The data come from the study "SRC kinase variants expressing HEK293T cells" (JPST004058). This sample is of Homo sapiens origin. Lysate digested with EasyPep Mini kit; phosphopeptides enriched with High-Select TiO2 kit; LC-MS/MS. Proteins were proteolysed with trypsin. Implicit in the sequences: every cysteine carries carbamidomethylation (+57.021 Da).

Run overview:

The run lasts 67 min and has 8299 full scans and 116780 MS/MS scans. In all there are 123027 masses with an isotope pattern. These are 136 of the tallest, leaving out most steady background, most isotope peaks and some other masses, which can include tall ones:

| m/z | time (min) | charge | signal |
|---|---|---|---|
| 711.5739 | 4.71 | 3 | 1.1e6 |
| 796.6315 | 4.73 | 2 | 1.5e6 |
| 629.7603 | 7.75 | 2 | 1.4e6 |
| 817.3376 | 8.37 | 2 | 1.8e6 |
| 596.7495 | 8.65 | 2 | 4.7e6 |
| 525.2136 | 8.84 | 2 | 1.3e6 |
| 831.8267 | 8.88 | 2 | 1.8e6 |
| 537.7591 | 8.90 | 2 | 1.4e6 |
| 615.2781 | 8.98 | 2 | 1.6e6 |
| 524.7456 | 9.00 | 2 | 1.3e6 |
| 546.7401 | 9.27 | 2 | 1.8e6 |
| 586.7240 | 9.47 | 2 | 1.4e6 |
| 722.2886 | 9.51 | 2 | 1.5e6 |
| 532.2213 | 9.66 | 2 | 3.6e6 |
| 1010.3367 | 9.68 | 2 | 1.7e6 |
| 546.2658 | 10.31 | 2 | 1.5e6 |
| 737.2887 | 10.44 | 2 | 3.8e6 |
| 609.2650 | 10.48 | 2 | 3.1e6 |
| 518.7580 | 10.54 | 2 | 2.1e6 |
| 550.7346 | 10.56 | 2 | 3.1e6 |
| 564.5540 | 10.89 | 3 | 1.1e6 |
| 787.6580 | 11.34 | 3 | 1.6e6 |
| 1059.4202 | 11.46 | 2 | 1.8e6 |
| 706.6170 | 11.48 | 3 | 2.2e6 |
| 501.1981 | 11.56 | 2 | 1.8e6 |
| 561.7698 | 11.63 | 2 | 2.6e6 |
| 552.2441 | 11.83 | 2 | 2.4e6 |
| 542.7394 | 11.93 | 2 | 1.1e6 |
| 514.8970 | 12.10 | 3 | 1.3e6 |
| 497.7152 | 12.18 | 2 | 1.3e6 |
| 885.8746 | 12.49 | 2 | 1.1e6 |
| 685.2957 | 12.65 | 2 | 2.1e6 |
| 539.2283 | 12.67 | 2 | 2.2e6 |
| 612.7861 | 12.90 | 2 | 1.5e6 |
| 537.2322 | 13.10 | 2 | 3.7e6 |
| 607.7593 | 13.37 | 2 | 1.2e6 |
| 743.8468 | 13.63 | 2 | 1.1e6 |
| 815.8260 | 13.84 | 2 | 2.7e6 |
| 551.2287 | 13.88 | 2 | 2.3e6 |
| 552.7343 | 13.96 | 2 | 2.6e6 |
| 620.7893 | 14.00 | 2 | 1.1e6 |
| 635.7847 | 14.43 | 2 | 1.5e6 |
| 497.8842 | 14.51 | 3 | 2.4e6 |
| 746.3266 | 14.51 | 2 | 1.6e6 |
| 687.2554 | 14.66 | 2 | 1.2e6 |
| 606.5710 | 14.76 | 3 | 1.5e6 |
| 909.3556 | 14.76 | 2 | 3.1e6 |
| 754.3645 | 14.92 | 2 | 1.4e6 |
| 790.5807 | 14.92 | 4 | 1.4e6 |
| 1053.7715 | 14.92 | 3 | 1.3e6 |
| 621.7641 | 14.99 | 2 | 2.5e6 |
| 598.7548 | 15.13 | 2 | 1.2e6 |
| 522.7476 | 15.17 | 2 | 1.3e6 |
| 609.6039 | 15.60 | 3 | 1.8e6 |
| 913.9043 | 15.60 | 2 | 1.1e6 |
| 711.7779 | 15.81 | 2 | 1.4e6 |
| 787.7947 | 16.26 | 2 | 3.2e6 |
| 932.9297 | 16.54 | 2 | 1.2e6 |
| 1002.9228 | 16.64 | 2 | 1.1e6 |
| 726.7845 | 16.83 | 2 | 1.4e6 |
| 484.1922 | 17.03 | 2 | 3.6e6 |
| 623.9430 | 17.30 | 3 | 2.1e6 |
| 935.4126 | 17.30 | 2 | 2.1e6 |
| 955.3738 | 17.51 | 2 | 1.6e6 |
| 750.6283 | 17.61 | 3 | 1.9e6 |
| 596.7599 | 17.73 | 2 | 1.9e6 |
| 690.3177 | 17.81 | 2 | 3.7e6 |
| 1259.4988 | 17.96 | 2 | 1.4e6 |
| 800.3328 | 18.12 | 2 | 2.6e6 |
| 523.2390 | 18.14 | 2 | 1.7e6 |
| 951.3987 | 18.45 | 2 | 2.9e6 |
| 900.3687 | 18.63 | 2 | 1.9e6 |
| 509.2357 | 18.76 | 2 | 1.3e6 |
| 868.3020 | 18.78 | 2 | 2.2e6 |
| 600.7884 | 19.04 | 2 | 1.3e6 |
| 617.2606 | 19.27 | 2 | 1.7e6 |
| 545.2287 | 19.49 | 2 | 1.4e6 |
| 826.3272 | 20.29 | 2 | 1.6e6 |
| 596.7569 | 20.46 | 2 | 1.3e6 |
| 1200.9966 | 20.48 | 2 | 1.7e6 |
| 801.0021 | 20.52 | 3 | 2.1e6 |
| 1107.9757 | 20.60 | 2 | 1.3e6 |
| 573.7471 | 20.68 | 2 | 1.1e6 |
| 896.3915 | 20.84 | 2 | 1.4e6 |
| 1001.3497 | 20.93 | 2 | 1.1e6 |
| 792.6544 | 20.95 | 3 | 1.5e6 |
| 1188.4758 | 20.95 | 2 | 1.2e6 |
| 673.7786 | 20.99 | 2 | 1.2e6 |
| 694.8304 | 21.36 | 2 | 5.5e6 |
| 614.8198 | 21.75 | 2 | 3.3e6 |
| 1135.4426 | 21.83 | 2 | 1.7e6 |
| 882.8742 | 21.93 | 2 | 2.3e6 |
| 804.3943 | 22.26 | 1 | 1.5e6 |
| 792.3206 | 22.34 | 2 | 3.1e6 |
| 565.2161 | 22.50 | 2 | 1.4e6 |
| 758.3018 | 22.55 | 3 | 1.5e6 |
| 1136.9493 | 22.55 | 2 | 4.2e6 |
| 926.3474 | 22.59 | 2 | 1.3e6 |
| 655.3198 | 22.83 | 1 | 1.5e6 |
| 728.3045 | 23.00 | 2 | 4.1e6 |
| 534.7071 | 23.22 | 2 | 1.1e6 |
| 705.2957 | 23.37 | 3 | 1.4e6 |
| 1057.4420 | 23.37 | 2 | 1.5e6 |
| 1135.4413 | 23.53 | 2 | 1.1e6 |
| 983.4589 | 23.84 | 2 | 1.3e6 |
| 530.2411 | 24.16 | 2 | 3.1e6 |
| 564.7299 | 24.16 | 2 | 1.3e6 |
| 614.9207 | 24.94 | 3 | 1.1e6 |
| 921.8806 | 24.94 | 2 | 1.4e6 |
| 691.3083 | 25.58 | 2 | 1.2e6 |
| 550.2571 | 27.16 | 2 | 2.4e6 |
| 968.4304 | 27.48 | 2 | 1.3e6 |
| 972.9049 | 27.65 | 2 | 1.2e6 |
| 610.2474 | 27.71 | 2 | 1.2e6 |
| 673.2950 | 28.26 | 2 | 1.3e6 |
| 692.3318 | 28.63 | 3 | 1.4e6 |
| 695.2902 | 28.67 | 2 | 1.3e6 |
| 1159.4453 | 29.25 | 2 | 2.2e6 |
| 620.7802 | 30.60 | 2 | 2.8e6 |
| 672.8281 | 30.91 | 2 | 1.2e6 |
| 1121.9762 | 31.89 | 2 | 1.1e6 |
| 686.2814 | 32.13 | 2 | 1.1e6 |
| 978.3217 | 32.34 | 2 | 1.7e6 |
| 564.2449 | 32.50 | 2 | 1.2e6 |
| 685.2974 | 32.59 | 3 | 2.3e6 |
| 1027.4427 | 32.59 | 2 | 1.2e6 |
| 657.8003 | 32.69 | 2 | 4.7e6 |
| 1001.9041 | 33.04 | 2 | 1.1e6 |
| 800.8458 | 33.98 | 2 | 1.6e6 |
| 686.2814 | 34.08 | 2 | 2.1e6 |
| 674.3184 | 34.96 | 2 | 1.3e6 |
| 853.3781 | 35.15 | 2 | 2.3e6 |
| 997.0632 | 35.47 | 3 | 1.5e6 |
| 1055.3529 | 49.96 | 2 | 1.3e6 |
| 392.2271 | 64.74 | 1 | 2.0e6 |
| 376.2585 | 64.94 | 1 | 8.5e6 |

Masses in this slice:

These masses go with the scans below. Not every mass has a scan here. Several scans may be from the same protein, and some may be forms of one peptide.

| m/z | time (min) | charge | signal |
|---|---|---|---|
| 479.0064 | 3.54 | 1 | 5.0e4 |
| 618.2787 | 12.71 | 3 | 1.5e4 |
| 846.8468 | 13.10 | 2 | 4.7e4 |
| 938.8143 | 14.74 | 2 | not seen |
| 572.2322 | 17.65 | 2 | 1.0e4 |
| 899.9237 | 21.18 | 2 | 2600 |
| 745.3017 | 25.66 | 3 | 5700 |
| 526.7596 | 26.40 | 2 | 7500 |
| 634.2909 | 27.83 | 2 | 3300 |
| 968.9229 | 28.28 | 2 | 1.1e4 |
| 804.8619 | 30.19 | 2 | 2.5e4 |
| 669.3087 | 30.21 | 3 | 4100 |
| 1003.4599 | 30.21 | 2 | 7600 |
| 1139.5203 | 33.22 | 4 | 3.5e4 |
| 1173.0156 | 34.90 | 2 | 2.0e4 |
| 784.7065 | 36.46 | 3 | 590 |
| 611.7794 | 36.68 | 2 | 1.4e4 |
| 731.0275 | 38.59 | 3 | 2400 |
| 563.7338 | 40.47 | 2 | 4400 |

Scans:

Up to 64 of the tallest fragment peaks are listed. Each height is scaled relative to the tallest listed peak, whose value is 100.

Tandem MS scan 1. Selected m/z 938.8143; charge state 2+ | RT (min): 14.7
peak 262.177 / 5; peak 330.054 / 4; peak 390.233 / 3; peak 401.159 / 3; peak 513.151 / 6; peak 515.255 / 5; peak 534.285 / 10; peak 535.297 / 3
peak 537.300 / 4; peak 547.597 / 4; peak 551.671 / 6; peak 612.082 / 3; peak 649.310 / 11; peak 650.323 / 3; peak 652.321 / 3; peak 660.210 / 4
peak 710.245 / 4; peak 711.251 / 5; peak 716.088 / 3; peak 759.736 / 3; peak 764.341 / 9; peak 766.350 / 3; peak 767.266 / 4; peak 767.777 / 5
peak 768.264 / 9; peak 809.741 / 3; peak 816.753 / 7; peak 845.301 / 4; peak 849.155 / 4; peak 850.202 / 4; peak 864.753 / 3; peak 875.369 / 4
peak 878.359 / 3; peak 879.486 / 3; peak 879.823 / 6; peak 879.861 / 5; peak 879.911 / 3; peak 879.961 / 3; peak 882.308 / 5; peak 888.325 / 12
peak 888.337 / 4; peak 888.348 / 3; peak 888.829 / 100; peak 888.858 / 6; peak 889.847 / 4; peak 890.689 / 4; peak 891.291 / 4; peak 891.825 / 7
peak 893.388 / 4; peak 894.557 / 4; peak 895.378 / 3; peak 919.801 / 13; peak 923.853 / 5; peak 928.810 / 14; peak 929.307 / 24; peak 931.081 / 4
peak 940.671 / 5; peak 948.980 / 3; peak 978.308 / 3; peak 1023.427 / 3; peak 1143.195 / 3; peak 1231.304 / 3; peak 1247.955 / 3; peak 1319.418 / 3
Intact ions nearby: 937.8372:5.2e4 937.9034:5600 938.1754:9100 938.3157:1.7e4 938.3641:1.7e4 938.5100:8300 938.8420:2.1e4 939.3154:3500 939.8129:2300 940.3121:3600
Sequence: unknown

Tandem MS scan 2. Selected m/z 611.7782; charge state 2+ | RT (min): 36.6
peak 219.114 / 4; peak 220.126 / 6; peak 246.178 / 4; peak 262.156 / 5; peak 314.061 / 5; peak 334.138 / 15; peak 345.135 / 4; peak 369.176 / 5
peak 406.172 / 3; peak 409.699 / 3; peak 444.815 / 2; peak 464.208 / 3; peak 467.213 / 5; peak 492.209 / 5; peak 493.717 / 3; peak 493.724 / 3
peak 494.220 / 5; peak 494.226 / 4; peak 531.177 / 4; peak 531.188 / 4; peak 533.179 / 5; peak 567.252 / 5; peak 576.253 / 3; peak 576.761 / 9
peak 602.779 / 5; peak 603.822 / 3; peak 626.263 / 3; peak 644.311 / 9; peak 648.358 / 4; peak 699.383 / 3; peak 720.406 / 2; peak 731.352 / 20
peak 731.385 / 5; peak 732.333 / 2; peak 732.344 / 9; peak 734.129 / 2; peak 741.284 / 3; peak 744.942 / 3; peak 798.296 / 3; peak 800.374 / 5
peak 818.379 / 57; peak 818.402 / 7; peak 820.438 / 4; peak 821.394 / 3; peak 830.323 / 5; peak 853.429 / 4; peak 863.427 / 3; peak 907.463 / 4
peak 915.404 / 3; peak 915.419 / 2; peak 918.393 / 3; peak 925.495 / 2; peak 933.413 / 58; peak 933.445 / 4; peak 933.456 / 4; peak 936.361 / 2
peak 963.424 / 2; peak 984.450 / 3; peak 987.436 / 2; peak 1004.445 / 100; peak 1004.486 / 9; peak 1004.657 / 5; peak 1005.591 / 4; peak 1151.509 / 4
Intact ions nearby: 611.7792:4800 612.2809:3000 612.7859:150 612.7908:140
Sequence: AFADSSY[Phospho]LLR
ID confidence: 0.99
Ions assigned:
mz,ion
219.114,b2
262.156,a3
334.138,int(FAD)
409.699,y6(2+)
467.213,y7(2+)
492.209,b5
493.724,y8-H2O(2+)
494.220,y8-NH3(2+)
531.188,int(SSY[Phospho]L)
567.252,y9-H2O(2+)
576.253,y9(2+)
602.779,parent-H2O(2+)
644.311,y4
731.352,y5
800.374,y6-H2O
818.379,y6
915.404,y7-H2O
933.413,y7
987.436,y8-NH3
1004.445,y8
1151.509,y9

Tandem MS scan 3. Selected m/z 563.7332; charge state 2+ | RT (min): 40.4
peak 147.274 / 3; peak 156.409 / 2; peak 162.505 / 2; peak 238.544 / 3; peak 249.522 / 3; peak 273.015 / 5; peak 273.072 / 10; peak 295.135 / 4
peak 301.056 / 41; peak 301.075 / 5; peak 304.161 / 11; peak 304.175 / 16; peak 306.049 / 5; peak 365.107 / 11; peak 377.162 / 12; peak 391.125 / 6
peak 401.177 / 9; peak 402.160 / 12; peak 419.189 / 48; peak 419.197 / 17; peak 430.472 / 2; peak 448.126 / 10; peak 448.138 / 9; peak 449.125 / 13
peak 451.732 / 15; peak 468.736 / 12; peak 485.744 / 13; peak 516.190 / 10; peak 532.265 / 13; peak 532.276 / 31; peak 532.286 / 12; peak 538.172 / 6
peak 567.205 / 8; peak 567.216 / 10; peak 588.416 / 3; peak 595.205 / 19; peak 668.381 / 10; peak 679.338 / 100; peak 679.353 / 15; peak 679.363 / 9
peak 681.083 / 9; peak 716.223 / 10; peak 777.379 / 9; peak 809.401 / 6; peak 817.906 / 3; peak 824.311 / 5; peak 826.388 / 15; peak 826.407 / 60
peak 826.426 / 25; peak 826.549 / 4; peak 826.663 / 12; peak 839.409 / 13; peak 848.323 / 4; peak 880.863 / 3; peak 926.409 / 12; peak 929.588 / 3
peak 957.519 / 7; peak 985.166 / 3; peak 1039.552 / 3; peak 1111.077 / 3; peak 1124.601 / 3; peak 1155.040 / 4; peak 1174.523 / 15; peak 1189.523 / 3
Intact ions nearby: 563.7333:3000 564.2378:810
Sequence: GY[Phospho]FFLDER
ID confidence: 0.99
Ions assigned:
mz,ion
301.056,b2
304.161,y2
401.177,y3-H2O
402.160,y3-NH3
419.189,y3
448.126,b3
532.276,y4
538.172,int(Y[Phospho]FF)
679.338,y5
826.407,y6

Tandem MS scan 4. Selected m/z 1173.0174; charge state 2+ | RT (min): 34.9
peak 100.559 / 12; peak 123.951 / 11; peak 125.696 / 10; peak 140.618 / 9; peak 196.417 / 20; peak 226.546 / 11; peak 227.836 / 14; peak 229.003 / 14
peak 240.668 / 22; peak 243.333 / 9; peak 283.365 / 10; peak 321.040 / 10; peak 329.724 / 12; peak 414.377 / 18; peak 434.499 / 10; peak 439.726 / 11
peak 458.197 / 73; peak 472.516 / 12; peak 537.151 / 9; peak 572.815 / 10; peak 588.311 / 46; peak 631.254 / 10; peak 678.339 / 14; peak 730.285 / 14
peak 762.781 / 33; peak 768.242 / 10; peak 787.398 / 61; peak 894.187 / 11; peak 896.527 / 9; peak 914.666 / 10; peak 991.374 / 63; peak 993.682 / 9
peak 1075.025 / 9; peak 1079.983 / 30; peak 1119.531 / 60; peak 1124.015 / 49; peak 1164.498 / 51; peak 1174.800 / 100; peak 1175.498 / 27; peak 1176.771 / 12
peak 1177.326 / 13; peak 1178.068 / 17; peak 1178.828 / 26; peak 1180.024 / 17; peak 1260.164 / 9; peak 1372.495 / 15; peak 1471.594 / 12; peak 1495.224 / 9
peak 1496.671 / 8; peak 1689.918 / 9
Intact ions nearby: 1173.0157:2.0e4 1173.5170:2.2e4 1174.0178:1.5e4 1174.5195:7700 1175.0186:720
Sequence: ADRDESS[Phospho]PYAAMLAAQDVAQR
ID confidence: 0.35
Competing matches: ADRDES[Phospho]SPYAAMLAAQDVAQR, probability 0.15; ADRDESSPY[Phospho]AAMLAAQDVAQR, probability 0.10; something unlisted, probability 0.40
These differ only in where the modification sits.
Ions assigned (first sequence):
mz,ion
458.197,b4
588.311,y5
787.398,y7
1079.983,y19(2+)
1124.015,parent-H3PO4(2+)
1164.498,parent-NH3(2+)

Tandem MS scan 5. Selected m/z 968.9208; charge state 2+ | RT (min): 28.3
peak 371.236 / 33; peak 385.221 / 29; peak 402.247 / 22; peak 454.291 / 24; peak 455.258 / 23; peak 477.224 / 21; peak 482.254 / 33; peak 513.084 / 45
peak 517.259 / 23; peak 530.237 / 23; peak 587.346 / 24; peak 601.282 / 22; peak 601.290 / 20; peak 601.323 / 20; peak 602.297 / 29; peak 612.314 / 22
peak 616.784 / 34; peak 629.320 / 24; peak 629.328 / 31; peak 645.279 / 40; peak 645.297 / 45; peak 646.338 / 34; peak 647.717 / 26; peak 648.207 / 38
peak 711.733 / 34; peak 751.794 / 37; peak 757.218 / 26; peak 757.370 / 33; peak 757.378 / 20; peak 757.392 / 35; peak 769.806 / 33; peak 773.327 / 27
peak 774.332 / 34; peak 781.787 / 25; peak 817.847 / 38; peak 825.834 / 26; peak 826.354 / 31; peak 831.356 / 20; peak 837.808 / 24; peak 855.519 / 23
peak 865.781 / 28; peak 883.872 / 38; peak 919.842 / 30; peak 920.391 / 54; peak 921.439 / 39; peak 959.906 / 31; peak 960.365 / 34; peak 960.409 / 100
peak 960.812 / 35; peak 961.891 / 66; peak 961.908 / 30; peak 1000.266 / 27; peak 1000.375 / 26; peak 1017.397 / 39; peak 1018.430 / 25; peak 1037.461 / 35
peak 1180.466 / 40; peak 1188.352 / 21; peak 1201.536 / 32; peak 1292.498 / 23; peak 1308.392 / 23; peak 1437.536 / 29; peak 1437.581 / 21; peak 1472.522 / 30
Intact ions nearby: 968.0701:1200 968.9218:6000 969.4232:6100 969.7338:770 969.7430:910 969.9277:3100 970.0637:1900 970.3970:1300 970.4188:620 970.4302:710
Sequence: no reliable match

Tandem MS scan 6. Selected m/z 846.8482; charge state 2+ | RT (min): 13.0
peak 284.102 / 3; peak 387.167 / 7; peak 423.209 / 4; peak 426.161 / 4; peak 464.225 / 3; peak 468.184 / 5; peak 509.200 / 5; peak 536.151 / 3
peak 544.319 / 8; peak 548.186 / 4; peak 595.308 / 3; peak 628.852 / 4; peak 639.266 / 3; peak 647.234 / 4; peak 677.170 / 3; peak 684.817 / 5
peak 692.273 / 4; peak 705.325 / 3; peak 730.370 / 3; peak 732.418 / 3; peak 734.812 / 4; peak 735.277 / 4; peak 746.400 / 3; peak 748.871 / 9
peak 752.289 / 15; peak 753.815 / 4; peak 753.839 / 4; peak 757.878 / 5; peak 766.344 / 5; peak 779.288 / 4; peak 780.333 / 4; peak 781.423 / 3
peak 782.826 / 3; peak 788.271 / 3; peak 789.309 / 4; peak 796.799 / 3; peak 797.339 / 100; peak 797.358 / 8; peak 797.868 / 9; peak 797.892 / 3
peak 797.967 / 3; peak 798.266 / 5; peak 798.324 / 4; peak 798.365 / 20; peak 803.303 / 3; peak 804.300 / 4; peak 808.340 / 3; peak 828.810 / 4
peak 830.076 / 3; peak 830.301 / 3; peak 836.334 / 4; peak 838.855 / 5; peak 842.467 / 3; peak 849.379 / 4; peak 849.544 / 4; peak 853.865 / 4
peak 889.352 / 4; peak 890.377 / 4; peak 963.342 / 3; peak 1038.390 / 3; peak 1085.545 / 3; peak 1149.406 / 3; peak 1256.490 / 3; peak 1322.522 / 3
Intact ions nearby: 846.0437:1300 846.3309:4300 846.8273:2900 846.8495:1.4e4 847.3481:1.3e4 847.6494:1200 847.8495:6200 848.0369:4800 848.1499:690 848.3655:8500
Sequence: KLT[Phospho]S[Phospho]DEEGEPSGKR
ID confidence: 0.45
Competing matches: EDGKEDEGGNEEEAGK, probability 0.05; something unlisted, probability 0.50
Another sequence also explains some of the peaks.
Ions assigned (first sequence):
mz,ion
423.209,b3
544.319,y5
730.370,y7
797.868,parent-H3PO4(2+)

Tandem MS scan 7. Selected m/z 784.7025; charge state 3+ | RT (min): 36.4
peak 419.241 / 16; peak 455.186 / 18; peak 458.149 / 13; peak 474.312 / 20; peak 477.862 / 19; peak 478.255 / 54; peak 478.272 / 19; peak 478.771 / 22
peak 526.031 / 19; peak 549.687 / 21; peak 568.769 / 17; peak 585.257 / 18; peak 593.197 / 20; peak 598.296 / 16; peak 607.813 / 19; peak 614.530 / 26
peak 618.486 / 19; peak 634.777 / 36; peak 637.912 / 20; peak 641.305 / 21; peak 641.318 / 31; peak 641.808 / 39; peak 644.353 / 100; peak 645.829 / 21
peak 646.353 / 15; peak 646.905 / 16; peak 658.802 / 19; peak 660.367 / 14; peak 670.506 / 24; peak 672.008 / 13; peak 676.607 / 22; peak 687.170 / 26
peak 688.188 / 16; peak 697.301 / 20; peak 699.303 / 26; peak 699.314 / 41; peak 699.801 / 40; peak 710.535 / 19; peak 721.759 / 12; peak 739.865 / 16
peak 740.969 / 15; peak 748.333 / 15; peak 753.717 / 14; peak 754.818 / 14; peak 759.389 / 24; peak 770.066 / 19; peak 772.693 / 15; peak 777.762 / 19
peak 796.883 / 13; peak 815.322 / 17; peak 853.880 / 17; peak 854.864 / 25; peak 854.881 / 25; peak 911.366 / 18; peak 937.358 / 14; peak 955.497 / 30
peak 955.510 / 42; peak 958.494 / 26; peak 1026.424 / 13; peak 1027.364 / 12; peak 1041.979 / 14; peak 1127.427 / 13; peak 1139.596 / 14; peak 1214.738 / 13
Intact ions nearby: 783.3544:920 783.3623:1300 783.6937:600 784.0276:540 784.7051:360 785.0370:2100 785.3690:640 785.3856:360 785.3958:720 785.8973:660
Sequence: TGLS[Phospho]IRSSQEEEPVDPQLMR
ID confidence: 0.30
Competing matches: TGLSIRSS[Phospho]QEEEPVDPQLMR, probability 0.20; T[Phospho]GLSIRSSQEEEPVDPQLMR, probability 0.20; TGLSIRS[Phospho]SQEEEPVDPQLMR, probability 0.15
These differ only in where the modification sits.
Ions assigned (first sequence):
mz,ion
419.241,y3
478.255,y8(2+)
598.296,y10-H2O(2+)
634.777,b11(2+)
644.353,y5
699.303,b12(2+)
699.801,b12(2+) isotope
759.389,y6
854.881,b15(2+)
955.497,y8

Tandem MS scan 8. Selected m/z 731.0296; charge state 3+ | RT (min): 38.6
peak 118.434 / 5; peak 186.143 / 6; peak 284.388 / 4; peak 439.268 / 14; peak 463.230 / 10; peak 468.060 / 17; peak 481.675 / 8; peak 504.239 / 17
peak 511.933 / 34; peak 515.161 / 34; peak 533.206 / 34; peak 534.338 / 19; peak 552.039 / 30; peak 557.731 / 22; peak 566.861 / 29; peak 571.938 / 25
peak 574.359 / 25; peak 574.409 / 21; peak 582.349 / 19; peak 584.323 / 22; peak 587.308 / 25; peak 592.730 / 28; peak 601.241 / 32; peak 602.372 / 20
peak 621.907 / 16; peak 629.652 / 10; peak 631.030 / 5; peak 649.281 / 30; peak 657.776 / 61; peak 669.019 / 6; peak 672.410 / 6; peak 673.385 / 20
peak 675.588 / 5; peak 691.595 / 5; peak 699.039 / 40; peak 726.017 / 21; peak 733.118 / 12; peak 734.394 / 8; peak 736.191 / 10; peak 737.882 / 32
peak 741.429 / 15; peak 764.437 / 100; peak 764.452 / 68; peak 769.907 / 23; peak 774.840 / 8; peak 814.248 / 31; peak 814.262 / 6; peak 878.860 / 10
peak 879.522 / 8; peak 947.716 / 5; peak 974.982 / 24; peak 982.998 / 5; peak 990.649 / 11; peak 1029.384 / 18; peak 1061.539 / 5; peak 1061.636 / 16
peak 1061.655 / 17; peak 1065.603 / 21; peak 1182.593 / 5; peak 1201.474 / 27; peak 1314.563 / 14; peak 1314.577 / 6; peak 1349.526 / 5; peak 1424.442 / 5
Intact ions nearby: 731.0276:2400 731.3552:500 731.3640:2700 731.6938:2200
Sequence: KDS[Phospho]LESDSSTAIIPHELIR
ID confidence: 0.55
Competing matches: KDSLES[Phospho]DSSTAIIPHELIR, probability 0.15; KDSLESDS[Phospho]STAIIPHELIR, probability 0.10; KDSLESDSS[Phospho]TAIIPHELIR, probability 0.05
These differ only in where the modification sits.
Ions assigned (first sequence):
mz,ion
439.268,y7(2+)
592.730,b11-NH3(2+)
601.241,b11(2+)
657.776,b12(2+)
764.437,y6
769.907,y14(2+)
982.998,y18-H3PO4(2+)
1029.384,b9
1061.655,y9
1201.474,b11
1314.563,b12

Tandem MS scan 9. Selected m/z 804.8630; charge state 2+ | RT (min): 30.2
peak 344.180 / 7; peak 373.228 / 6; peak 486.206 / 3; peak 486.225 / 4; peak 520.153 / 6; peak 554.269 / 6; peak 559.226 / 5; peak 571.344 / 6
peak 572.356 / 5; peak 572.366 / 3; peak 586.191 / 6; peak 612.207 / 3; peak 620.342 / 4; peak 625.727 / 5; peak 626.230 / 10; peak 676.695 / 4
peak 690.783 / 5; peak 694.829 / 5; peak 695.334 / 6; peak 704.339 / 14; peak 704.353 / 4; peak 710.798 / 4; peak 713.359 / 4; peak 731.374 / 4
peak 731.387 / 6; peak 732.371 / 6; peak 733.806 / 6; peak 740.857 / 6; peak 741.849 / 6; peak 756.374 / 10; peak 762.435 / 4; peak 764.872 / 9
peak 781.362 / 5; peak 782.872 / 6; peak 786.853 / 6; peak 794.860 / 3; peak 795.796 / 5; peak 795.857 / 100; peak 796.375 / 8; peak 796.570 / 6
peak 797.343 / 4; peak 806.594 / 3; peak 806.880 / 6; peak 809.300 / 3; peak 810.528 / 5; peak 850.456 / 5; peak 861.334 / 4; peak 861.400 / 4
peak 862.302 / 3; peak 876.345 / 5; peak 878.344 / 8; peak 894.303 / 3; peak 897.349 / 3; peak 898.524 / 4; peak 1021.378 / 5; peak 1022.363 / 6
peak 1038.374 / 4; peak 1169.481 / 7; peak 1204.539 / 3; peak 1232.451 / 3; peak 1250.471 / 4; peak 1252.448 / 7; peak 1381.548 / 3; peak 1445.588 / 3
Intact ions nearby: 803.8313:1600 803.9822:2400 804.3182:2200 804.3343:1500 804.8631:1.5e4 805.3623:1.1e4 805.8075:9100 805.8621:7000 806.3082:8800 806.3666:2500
Sequence: ERYSY[Phospho]VCPDLVK
ID confidence: 0.60
Competing matches: ERY[Phospho]SYVCPDLVK, probability 0.25; something unlisted, probability 0.15
These differ only in where the modification sits.
Ions assigned (first sequence):
mz,ion
571.344,y5
625.727,b9(2+)
713.359,y6-H2O
731.374,y6
795.857,parent-H2O(2+)
878.344,b6
1038.374,b7
1232.451,b9-H2O
1445.588,b11-NH3

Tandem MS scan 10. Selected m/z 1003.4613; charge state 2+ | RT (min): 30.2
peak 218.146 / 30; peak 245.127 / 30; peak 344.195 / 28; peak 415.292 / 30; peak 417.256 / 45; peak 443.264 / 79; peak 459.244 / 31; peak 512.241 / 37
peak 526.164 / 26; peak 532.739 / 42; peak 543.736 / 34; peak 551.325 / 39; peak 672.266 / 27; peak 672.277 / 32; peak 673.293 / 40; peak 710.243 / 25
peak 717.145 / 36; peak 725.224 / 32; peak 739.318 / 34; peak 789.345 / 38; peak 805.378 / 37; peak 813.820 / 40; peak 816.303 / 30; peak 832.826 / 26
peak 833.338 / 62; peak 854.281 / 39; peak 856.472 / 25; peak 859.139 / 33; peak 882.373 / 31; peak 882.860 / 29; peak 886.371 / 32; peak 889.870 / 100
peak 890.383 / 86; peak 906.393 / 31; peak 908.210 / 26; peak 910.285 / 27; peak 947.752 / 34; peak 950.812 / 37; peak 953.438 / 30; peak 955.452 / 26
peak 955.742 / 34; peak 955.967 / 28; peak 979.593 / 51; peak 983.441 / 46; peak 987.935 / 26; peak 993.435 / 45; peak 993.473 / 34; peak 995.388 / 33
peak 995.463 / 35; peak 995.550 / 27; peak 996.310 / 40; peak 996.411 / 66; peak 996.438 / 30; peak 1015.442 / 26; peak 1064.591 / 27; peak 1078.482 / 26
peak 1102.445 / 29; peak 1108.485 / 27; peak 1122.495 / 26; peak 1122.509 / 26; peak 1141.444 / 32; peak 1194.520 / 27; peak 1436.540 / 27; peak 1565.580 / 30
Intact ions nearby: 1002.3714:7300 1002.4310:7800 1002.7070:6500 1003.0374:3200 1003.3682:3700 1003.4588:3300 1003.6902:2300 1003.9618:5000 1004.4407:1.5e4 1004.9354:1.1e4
Sequence: VKPPEGY[Phospho]DVVAVY[Phospho]PNAK
ID confidence: 0.90
Ions assigned:
mz,ion
218.146,y2
512.241,y9-NH3(2+)
551.325,b5
672.277,y5
789.345,b13(2+)
832.826,y14-NH3(2+)
886.371,b15-NH3(2+)
889.870,y15(2+)

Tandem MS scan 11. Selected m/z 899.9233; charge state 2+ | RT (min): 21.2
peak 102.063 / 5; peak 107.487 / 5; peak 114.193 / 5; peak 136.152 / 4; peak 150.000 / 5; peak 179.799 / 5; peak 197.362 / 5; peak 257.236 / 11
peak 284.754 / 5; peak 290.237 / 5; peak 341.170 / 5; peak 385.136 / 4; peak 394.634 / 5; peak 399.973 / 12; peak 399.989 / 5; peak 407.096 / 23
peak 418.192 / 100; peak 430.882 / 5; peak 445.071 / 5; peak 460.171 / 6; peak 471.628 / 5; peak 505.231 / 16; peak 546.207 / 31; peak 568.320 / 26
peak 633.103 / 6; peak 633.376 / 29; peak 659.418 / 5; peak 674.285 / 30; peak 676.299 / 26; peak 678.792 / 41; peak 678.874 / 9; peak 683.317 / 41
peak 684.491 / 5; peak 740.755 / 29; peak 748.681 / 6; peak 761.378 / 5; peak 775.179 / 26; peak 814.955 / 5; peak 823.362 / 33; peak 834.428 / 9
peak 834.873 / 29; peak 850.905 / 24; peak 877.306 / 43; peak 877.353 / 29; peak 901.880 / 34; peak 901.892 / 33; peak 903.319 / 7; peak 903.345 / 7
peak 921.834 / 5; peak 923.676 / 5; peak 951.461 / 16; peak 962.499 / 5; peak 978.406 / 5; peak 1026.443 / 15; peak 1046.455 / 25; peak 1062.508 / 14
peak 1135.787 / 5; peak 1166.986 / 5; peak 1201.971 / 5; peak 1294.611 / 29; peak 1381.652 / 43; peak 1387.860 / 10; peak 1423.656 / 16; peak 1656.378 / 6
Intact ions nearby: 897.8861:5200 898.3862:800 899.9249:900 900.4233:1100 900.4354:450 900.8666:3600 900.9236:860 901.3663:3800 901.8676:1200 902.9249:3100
Sequence: RM[Oxidation]NQARLGLGT[Phospho]EGSGR
ID confidence: 0.65
Competing matches: RM[Oxidation]NQARLGLGTEGS[Phospho]GR, probability 0.25
These differ only in where the modification sits.
Ions assigned (first sequence):
mz,ion
418.192,b3
505.231,y5
1026.443,y10
1294.611,b11
1381.652,y13
1423.656,b12

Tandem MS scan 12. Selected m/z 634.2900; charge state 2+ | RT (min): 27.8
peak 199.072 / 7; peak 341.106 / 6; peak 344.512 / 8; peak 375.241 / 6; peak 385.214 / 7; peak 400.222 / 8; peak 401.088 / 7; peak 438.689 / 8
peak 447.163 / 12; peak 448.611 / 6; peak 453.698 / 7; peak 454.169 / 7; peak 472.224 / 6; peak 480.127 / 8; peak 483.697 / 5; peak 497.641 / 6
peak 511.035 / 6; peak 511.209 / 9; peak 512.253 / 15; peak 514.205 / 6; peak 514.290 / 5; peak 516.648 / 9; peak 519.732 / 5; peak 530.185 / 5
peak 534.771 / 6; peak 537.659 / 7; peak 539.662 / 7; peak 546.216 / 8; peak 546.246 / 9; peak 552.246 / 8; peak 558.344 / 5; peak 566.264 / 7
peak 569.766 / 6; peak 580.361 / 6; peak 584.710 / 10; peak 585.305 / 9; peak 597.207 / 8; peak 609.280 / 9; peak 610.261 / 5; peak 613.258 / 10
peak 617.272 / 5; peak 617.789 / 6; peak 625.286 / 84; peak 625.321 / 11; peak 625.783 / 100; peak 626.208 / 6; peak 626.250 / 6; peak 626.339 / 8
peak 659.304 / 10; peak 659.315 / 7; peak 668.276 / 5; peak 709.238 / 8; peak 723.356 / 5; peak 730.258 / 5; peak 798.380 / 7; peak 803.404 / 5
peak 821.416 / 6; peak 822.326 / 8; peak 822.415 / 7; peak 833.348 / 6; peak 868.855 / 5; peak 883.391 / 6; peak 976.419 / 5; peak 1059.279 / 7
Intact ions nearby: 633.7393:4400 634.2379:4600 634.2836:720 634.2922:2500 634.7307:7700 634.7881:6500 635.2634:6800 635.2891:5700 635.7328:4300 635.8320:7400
Sequence: EDLNHLVGY[Phospho]K
ID confidence: 0.90
Ions assigned:
mz,ion
447.163,y3
512.253,y8(2+)
569.766,y9(2+)
585.305,parent-H3PO4(2+)
625.286,parent-H2O(2+)
625.783,parent-H2O(2+) isotope
659.315,y5
803.404,b7-H2O
821.416,b7

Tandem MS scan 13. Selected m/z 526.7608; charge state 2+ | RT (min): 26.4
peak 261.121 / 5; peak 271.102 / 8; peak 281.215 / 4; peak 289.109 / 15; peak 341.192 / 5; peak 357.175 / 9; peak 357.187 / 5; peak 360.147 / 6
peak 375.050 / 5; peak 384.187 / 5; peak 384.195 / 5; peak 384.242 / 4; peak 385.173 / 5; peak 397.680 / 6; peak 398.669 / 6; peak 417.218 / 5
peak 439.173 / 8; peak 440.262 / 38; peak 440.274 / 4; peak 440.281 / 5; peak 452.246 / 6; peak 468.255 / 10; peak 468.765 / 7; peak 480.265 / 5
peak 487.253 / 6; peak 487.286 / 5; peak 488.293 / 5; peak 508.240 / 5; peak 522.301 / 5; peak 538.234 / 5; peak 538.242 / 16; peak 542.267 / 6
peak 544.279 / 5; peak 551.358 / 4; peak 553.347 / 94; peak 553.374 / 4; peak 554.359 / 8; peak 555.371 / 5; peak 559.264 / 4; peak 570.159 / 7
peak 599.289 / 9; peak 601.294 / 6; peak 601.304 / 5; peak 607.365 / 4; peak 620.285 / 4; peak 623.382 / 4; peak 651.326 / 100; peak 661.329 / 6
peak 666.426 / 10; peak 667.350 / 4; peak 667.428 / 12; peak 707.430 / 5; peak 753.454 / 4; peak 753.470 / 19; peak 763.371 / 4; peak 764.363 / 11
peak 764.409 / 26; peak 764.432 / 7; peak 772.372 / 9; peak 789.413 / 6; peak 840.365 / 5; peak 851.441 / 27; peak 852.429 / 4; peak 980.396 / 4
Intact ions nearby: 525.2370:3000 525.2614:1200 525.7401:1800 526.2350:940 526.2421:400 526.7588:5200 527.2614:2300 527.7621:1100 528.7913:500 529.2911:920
Sequence: SNSIIVS[Phospho]PR
ID confidence: 0.99
Ions assigned:
mz,ion
261.121,a3
271.102,b3-H2O
341.192,y3-H3PO4
384.187,b4-H2O
385.173,b4-NH3
417.218,y7-H2O(2+)
439.173,y3
440.262,y4-H3PO4
538.242,y4
553.347,y5-H3PO4
651.326,y5
666.426,y6-H3PO4
764.409,y6
851.441,y7

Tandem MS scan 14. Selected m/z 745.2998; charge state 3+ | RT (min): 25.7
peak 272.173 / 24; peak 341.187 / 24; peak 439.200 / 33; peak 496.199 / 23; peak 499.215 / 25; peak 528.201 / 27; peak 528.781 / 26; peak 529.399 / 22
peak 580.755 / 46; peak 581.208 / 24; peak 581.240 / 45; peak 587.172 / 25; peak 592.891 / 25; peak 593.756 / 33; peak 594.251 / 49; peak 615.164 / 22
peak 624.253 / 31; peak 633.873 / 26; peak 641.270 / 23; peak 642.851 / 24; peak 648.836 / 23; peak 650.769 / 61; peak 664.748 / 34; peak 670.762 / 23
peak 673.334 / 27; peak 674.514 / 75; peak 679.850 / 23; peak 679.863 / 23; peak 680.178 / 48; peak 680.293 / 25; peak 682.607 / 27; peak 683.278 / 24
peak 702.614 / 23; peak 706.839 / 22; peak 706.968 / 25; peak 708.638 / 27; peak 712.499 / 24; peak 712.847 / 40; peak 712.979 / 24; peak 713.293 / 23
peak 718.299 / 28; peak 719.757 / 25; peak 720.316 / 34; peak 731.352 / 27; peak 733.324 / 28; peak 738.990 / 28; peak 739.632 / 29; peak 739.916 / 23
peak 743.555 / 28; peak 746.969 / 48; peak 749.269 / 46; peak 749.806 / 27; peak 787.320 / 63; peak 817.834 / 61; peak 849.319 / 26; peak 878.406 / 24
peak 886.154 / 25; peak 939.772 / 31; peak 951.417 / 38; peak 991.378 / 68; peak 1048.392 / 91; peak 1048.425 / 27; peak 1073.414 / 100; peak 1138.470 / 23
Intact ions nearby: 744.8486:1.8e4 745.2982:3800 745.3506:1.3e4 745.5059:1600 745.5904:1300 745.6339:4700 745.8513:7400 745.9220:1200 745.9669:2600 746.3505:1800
Sequence: HSMGPGGYGDNLGGGQM[Oxidation]Y[Phospho]SPR
ID confidence: 0.85
Competing matches: HSMGPGGYGDNLGGGQM[Oxidation]YS[Phospho]PR, probability 0.05
These differ only in where the modification sits.
Ions assigned (first sequence):
mz,ion
272.173,y2
341.187,y3-H2O
528.201,b11-H2O(2+)
581.240,y10(2+)
593.756,b12(2+)
624.253,b7
650.769,b14(2+)
670.762,b15-NH3(2+)
739.632,parent-NH3(3+)
749.269,y5
787.320,b8
991.378,y8
1048.392,y9
1073.414,b11

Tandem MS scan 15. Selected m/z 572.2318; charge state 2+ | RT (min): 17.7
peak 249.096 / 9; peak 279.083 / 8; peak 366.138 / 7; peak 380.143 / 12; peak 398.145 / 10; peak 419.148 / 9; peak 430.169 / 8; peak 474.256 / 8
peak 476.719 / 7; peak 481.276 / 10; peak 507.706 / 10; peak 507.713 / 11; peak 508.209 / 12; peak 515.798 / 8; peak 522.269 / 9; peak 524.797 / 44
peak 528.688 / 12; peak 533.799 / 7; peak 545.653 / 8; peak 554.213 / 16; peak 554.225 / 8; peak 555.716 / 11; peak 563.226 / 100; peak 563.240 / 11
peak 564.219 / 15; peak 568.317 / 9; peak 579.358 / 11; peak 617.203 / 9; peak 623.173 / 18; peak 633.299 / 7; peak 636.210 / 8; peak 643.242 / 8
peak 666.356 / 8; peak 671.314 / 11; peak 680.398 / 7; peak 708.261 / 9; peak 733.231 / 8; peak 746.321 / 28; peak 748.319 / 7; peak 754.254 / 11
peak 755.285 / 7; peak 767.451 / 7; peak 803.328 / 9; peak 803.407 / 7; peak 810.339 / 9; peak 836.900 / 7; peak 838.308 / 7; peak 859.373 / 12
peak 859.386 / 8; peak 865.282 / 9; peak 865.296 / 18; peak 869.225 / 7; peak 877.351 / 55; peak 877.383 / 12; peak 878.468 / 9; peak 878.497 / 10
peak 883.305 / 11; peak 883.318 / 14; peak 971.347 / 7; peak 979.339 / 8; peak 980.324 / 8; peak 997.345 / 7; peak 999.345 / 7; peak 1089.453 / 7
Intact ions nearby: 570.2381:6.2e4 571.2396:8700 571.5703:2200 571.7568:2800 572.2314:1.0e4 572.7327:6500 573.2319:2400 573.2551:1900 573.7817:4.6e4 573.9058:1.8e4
Sequence: EHMY[Phospho]LENK
ID confidence: 0.99
Ions assigned:
mz,ion
249.096,b2-H2O
380.143,b3-H2O
398.145,b3
430.169,y6-H2O(2+)
507.713,y7(2+)
563.226,parent-H2O(2+)
617.203,int(MY[Phospho]LE)
623.173,b4-H2O
746.321,y5
754.254,b5
865.296,b6-H2O
877.351,y6
883.305,b6
979.339,b7-H2O
980.324,b7-NH3
997.345,b7

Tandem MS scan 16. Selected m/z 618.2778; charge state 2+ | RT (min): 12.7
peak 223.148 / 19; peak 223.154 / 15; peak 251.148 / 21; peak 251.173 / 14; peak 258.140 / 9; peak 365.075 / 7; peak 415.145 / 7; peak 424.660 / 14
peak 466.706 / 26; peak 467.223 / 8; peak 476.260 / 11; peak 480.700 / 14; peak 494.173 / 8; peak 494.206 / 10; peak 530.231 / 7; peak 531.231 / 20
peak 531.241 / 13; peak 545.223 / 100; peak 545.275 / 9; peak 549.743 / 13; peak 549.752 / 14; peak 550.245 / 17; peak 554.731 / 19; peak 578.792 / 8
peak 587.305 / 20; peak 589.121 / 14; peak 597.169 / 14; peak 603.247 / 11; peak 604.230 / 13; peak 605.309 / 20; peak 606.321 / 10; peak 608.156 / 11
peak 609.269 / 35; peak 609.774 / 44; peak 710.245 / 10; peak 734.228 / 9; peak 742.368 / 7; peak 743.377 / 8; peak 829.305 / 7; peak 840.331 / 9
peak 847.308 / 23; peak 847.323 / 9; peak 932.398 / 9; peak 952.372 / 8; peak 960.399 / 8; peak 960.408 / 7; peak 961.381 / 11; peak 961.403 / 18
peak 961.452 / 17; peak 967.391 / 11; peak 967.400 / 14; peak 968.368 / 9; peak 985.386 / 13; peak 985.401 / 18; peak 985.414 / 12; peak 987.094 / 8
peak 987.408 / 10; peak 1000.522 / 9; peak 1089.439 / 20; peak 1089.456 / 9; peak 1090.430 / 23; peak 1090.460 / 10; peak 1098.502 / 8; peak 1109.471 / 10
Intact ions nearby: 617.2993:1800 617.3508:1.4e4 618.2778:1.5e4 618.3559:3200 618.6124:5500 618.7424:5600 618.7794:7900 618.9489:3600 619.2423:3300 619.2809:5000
Sequence: HIY[Phospho]HSELEK
ID confidence: 0.99
Ions assigned:
mz,ion
223.154,a2
251.148,b2
258.140,y2-H2O
415.145,b6-H2O(2+)
467.223,int(HSEL)
480.700,b7(2+)
494.173,b3
545.223,b8(2+)
549.743,y8(2+)
550.245,y8(2+) isotope
587.305,y5-H2O
597.169,int(Y[Phospho]HSE)
605.309,y5
609.269,parent-H2O(2+)
609.774,parent-NH3(2+)
742.368,y6
829.305,b6-H2O
847.308,b6
932.398,a7
960.399,b7
967.391,y7-H2O
968.368,y7-NH3
985.401,y7
1089.439,b8
1098.502,y8

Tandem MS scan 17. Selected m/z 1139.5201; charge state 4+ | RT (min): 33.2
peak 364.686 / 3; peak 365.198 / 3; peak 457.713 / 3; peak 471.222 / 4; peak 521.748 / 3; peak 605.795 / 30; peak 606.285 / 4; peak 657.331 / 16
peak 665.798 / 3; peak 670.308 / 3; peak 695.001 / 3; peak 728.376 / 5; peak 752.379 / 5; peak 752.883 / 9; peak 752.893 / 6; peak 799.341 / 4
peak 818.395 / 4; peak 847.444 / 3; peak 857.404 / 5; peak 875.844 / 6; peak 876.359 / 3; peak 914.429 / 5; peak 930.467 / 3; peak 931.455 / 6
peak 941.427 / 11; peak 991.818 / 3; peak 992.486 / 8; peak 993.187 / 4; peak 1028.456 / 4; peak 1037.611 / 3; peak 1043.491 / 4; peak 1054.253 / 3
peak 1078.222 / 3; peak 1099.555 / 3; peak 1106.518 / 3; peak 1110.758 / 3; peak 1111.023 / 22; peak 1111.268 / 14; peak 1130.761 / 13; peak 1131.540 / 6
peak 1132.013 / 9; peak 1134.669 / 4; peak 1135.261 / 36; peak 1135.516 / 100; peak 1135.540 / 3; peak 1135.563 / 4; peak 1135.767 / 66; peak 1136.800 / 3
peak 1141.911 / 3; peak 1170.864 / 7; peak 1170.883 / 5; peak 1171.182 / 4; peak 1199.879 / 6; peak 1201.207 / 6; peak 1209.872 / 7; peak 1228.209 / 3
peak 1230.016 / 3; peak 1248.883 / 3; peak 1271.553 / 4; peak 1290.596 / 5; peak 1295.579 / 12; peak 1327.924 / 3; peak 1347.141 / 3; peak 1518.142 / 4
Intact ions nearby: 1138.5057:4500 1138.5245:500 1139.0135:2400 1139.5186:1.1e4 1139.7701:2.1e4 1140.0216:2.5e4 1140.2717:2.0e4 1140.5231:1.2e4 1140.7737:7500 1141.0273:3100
Sequence: no peptide assigned

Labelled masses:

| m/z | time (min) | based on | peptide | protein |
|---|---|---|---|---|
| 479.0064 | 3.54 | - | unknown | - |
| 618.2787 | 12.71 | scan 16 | HIY[Phospho]HSELEK | PBX2 |
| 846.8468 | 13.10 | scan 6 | KLT[Phospho]S[Phospho]DEEGEPSGKR (only a guess) | LEO1, if the peptide is right |
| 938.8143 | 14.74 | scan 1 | unknown | - |
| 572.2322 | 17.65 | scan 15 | EHMY[Phospho]LENK | ZDBF2 |
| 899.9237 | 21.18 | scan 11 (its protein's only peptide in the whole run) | RM[Oxidation]NQARLGLGT[Phospho]EGSGR (site uncertain) | SH2D7 (rests on one peptide) |
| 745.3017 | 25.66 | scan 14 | HSMGPGGYGDNLGGGQM[Oxidation]Y[Phospho]SPR (site uncertain) | PBX2 |
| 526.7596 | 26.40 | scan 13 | SNSIIVS[Phospho]PR | ERCC1 |
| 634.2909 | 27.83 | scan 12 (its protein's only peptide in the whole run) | EDLNHLVGY[Phospho]K | NUDT15 (rests on one peptide) |
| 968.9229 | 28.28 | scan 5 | unknown | - |
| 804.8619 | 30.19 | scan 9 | ERYSY[Phospho]VCPDLVK (site uncertain) | ACTR3 |
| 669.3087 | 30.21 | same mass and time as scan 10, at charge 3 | VKPPEGY[Phospho]DVVAVY[Phospho]PNAK | PDLIM4 |
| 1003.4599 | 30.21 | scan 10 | VKPPEGY[Phospho]DVVAVY[Phospho]PNAK | PDLIM4 |
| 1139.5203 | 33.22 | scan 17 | unknown | - |
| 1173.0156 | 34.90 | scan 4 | ADRDESS[Phospho]PYAAMLAAQDVAQR (only a guess) | RPS14, if the peptide is right |
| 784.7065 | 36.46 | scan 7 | TGLS[Phospho]IRSSQEEEPVDPQLMR (site uncertain) | PBX2 |
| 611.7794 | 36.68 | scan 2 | AFADSSY[Phospho]LLR | ZNF768 |
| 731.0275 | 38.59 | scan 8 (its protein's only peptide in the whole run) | KDS[Phospho]LESDSSTAIIPHELIR (site uncertain) | SUFU (rests on one peptide) |
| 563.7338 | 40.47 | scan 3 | GY[Phospho]FFLDER | PDLIM4 |

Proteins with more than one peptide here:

- Scans 3 and 10: 2 peptides of PDZ and LIM domain protein 4 (PDLIM4, P50479). These scans cover residues 292-299 and 310-326 of its 330 residues.
- Scans 7, 14 and 16: 3 peptides of Pre-B-cell leukemia transcription factor 2 (PBX2, P40425). These scans cover residues 98-117, 170-178 and 377-397 of its 430 residues.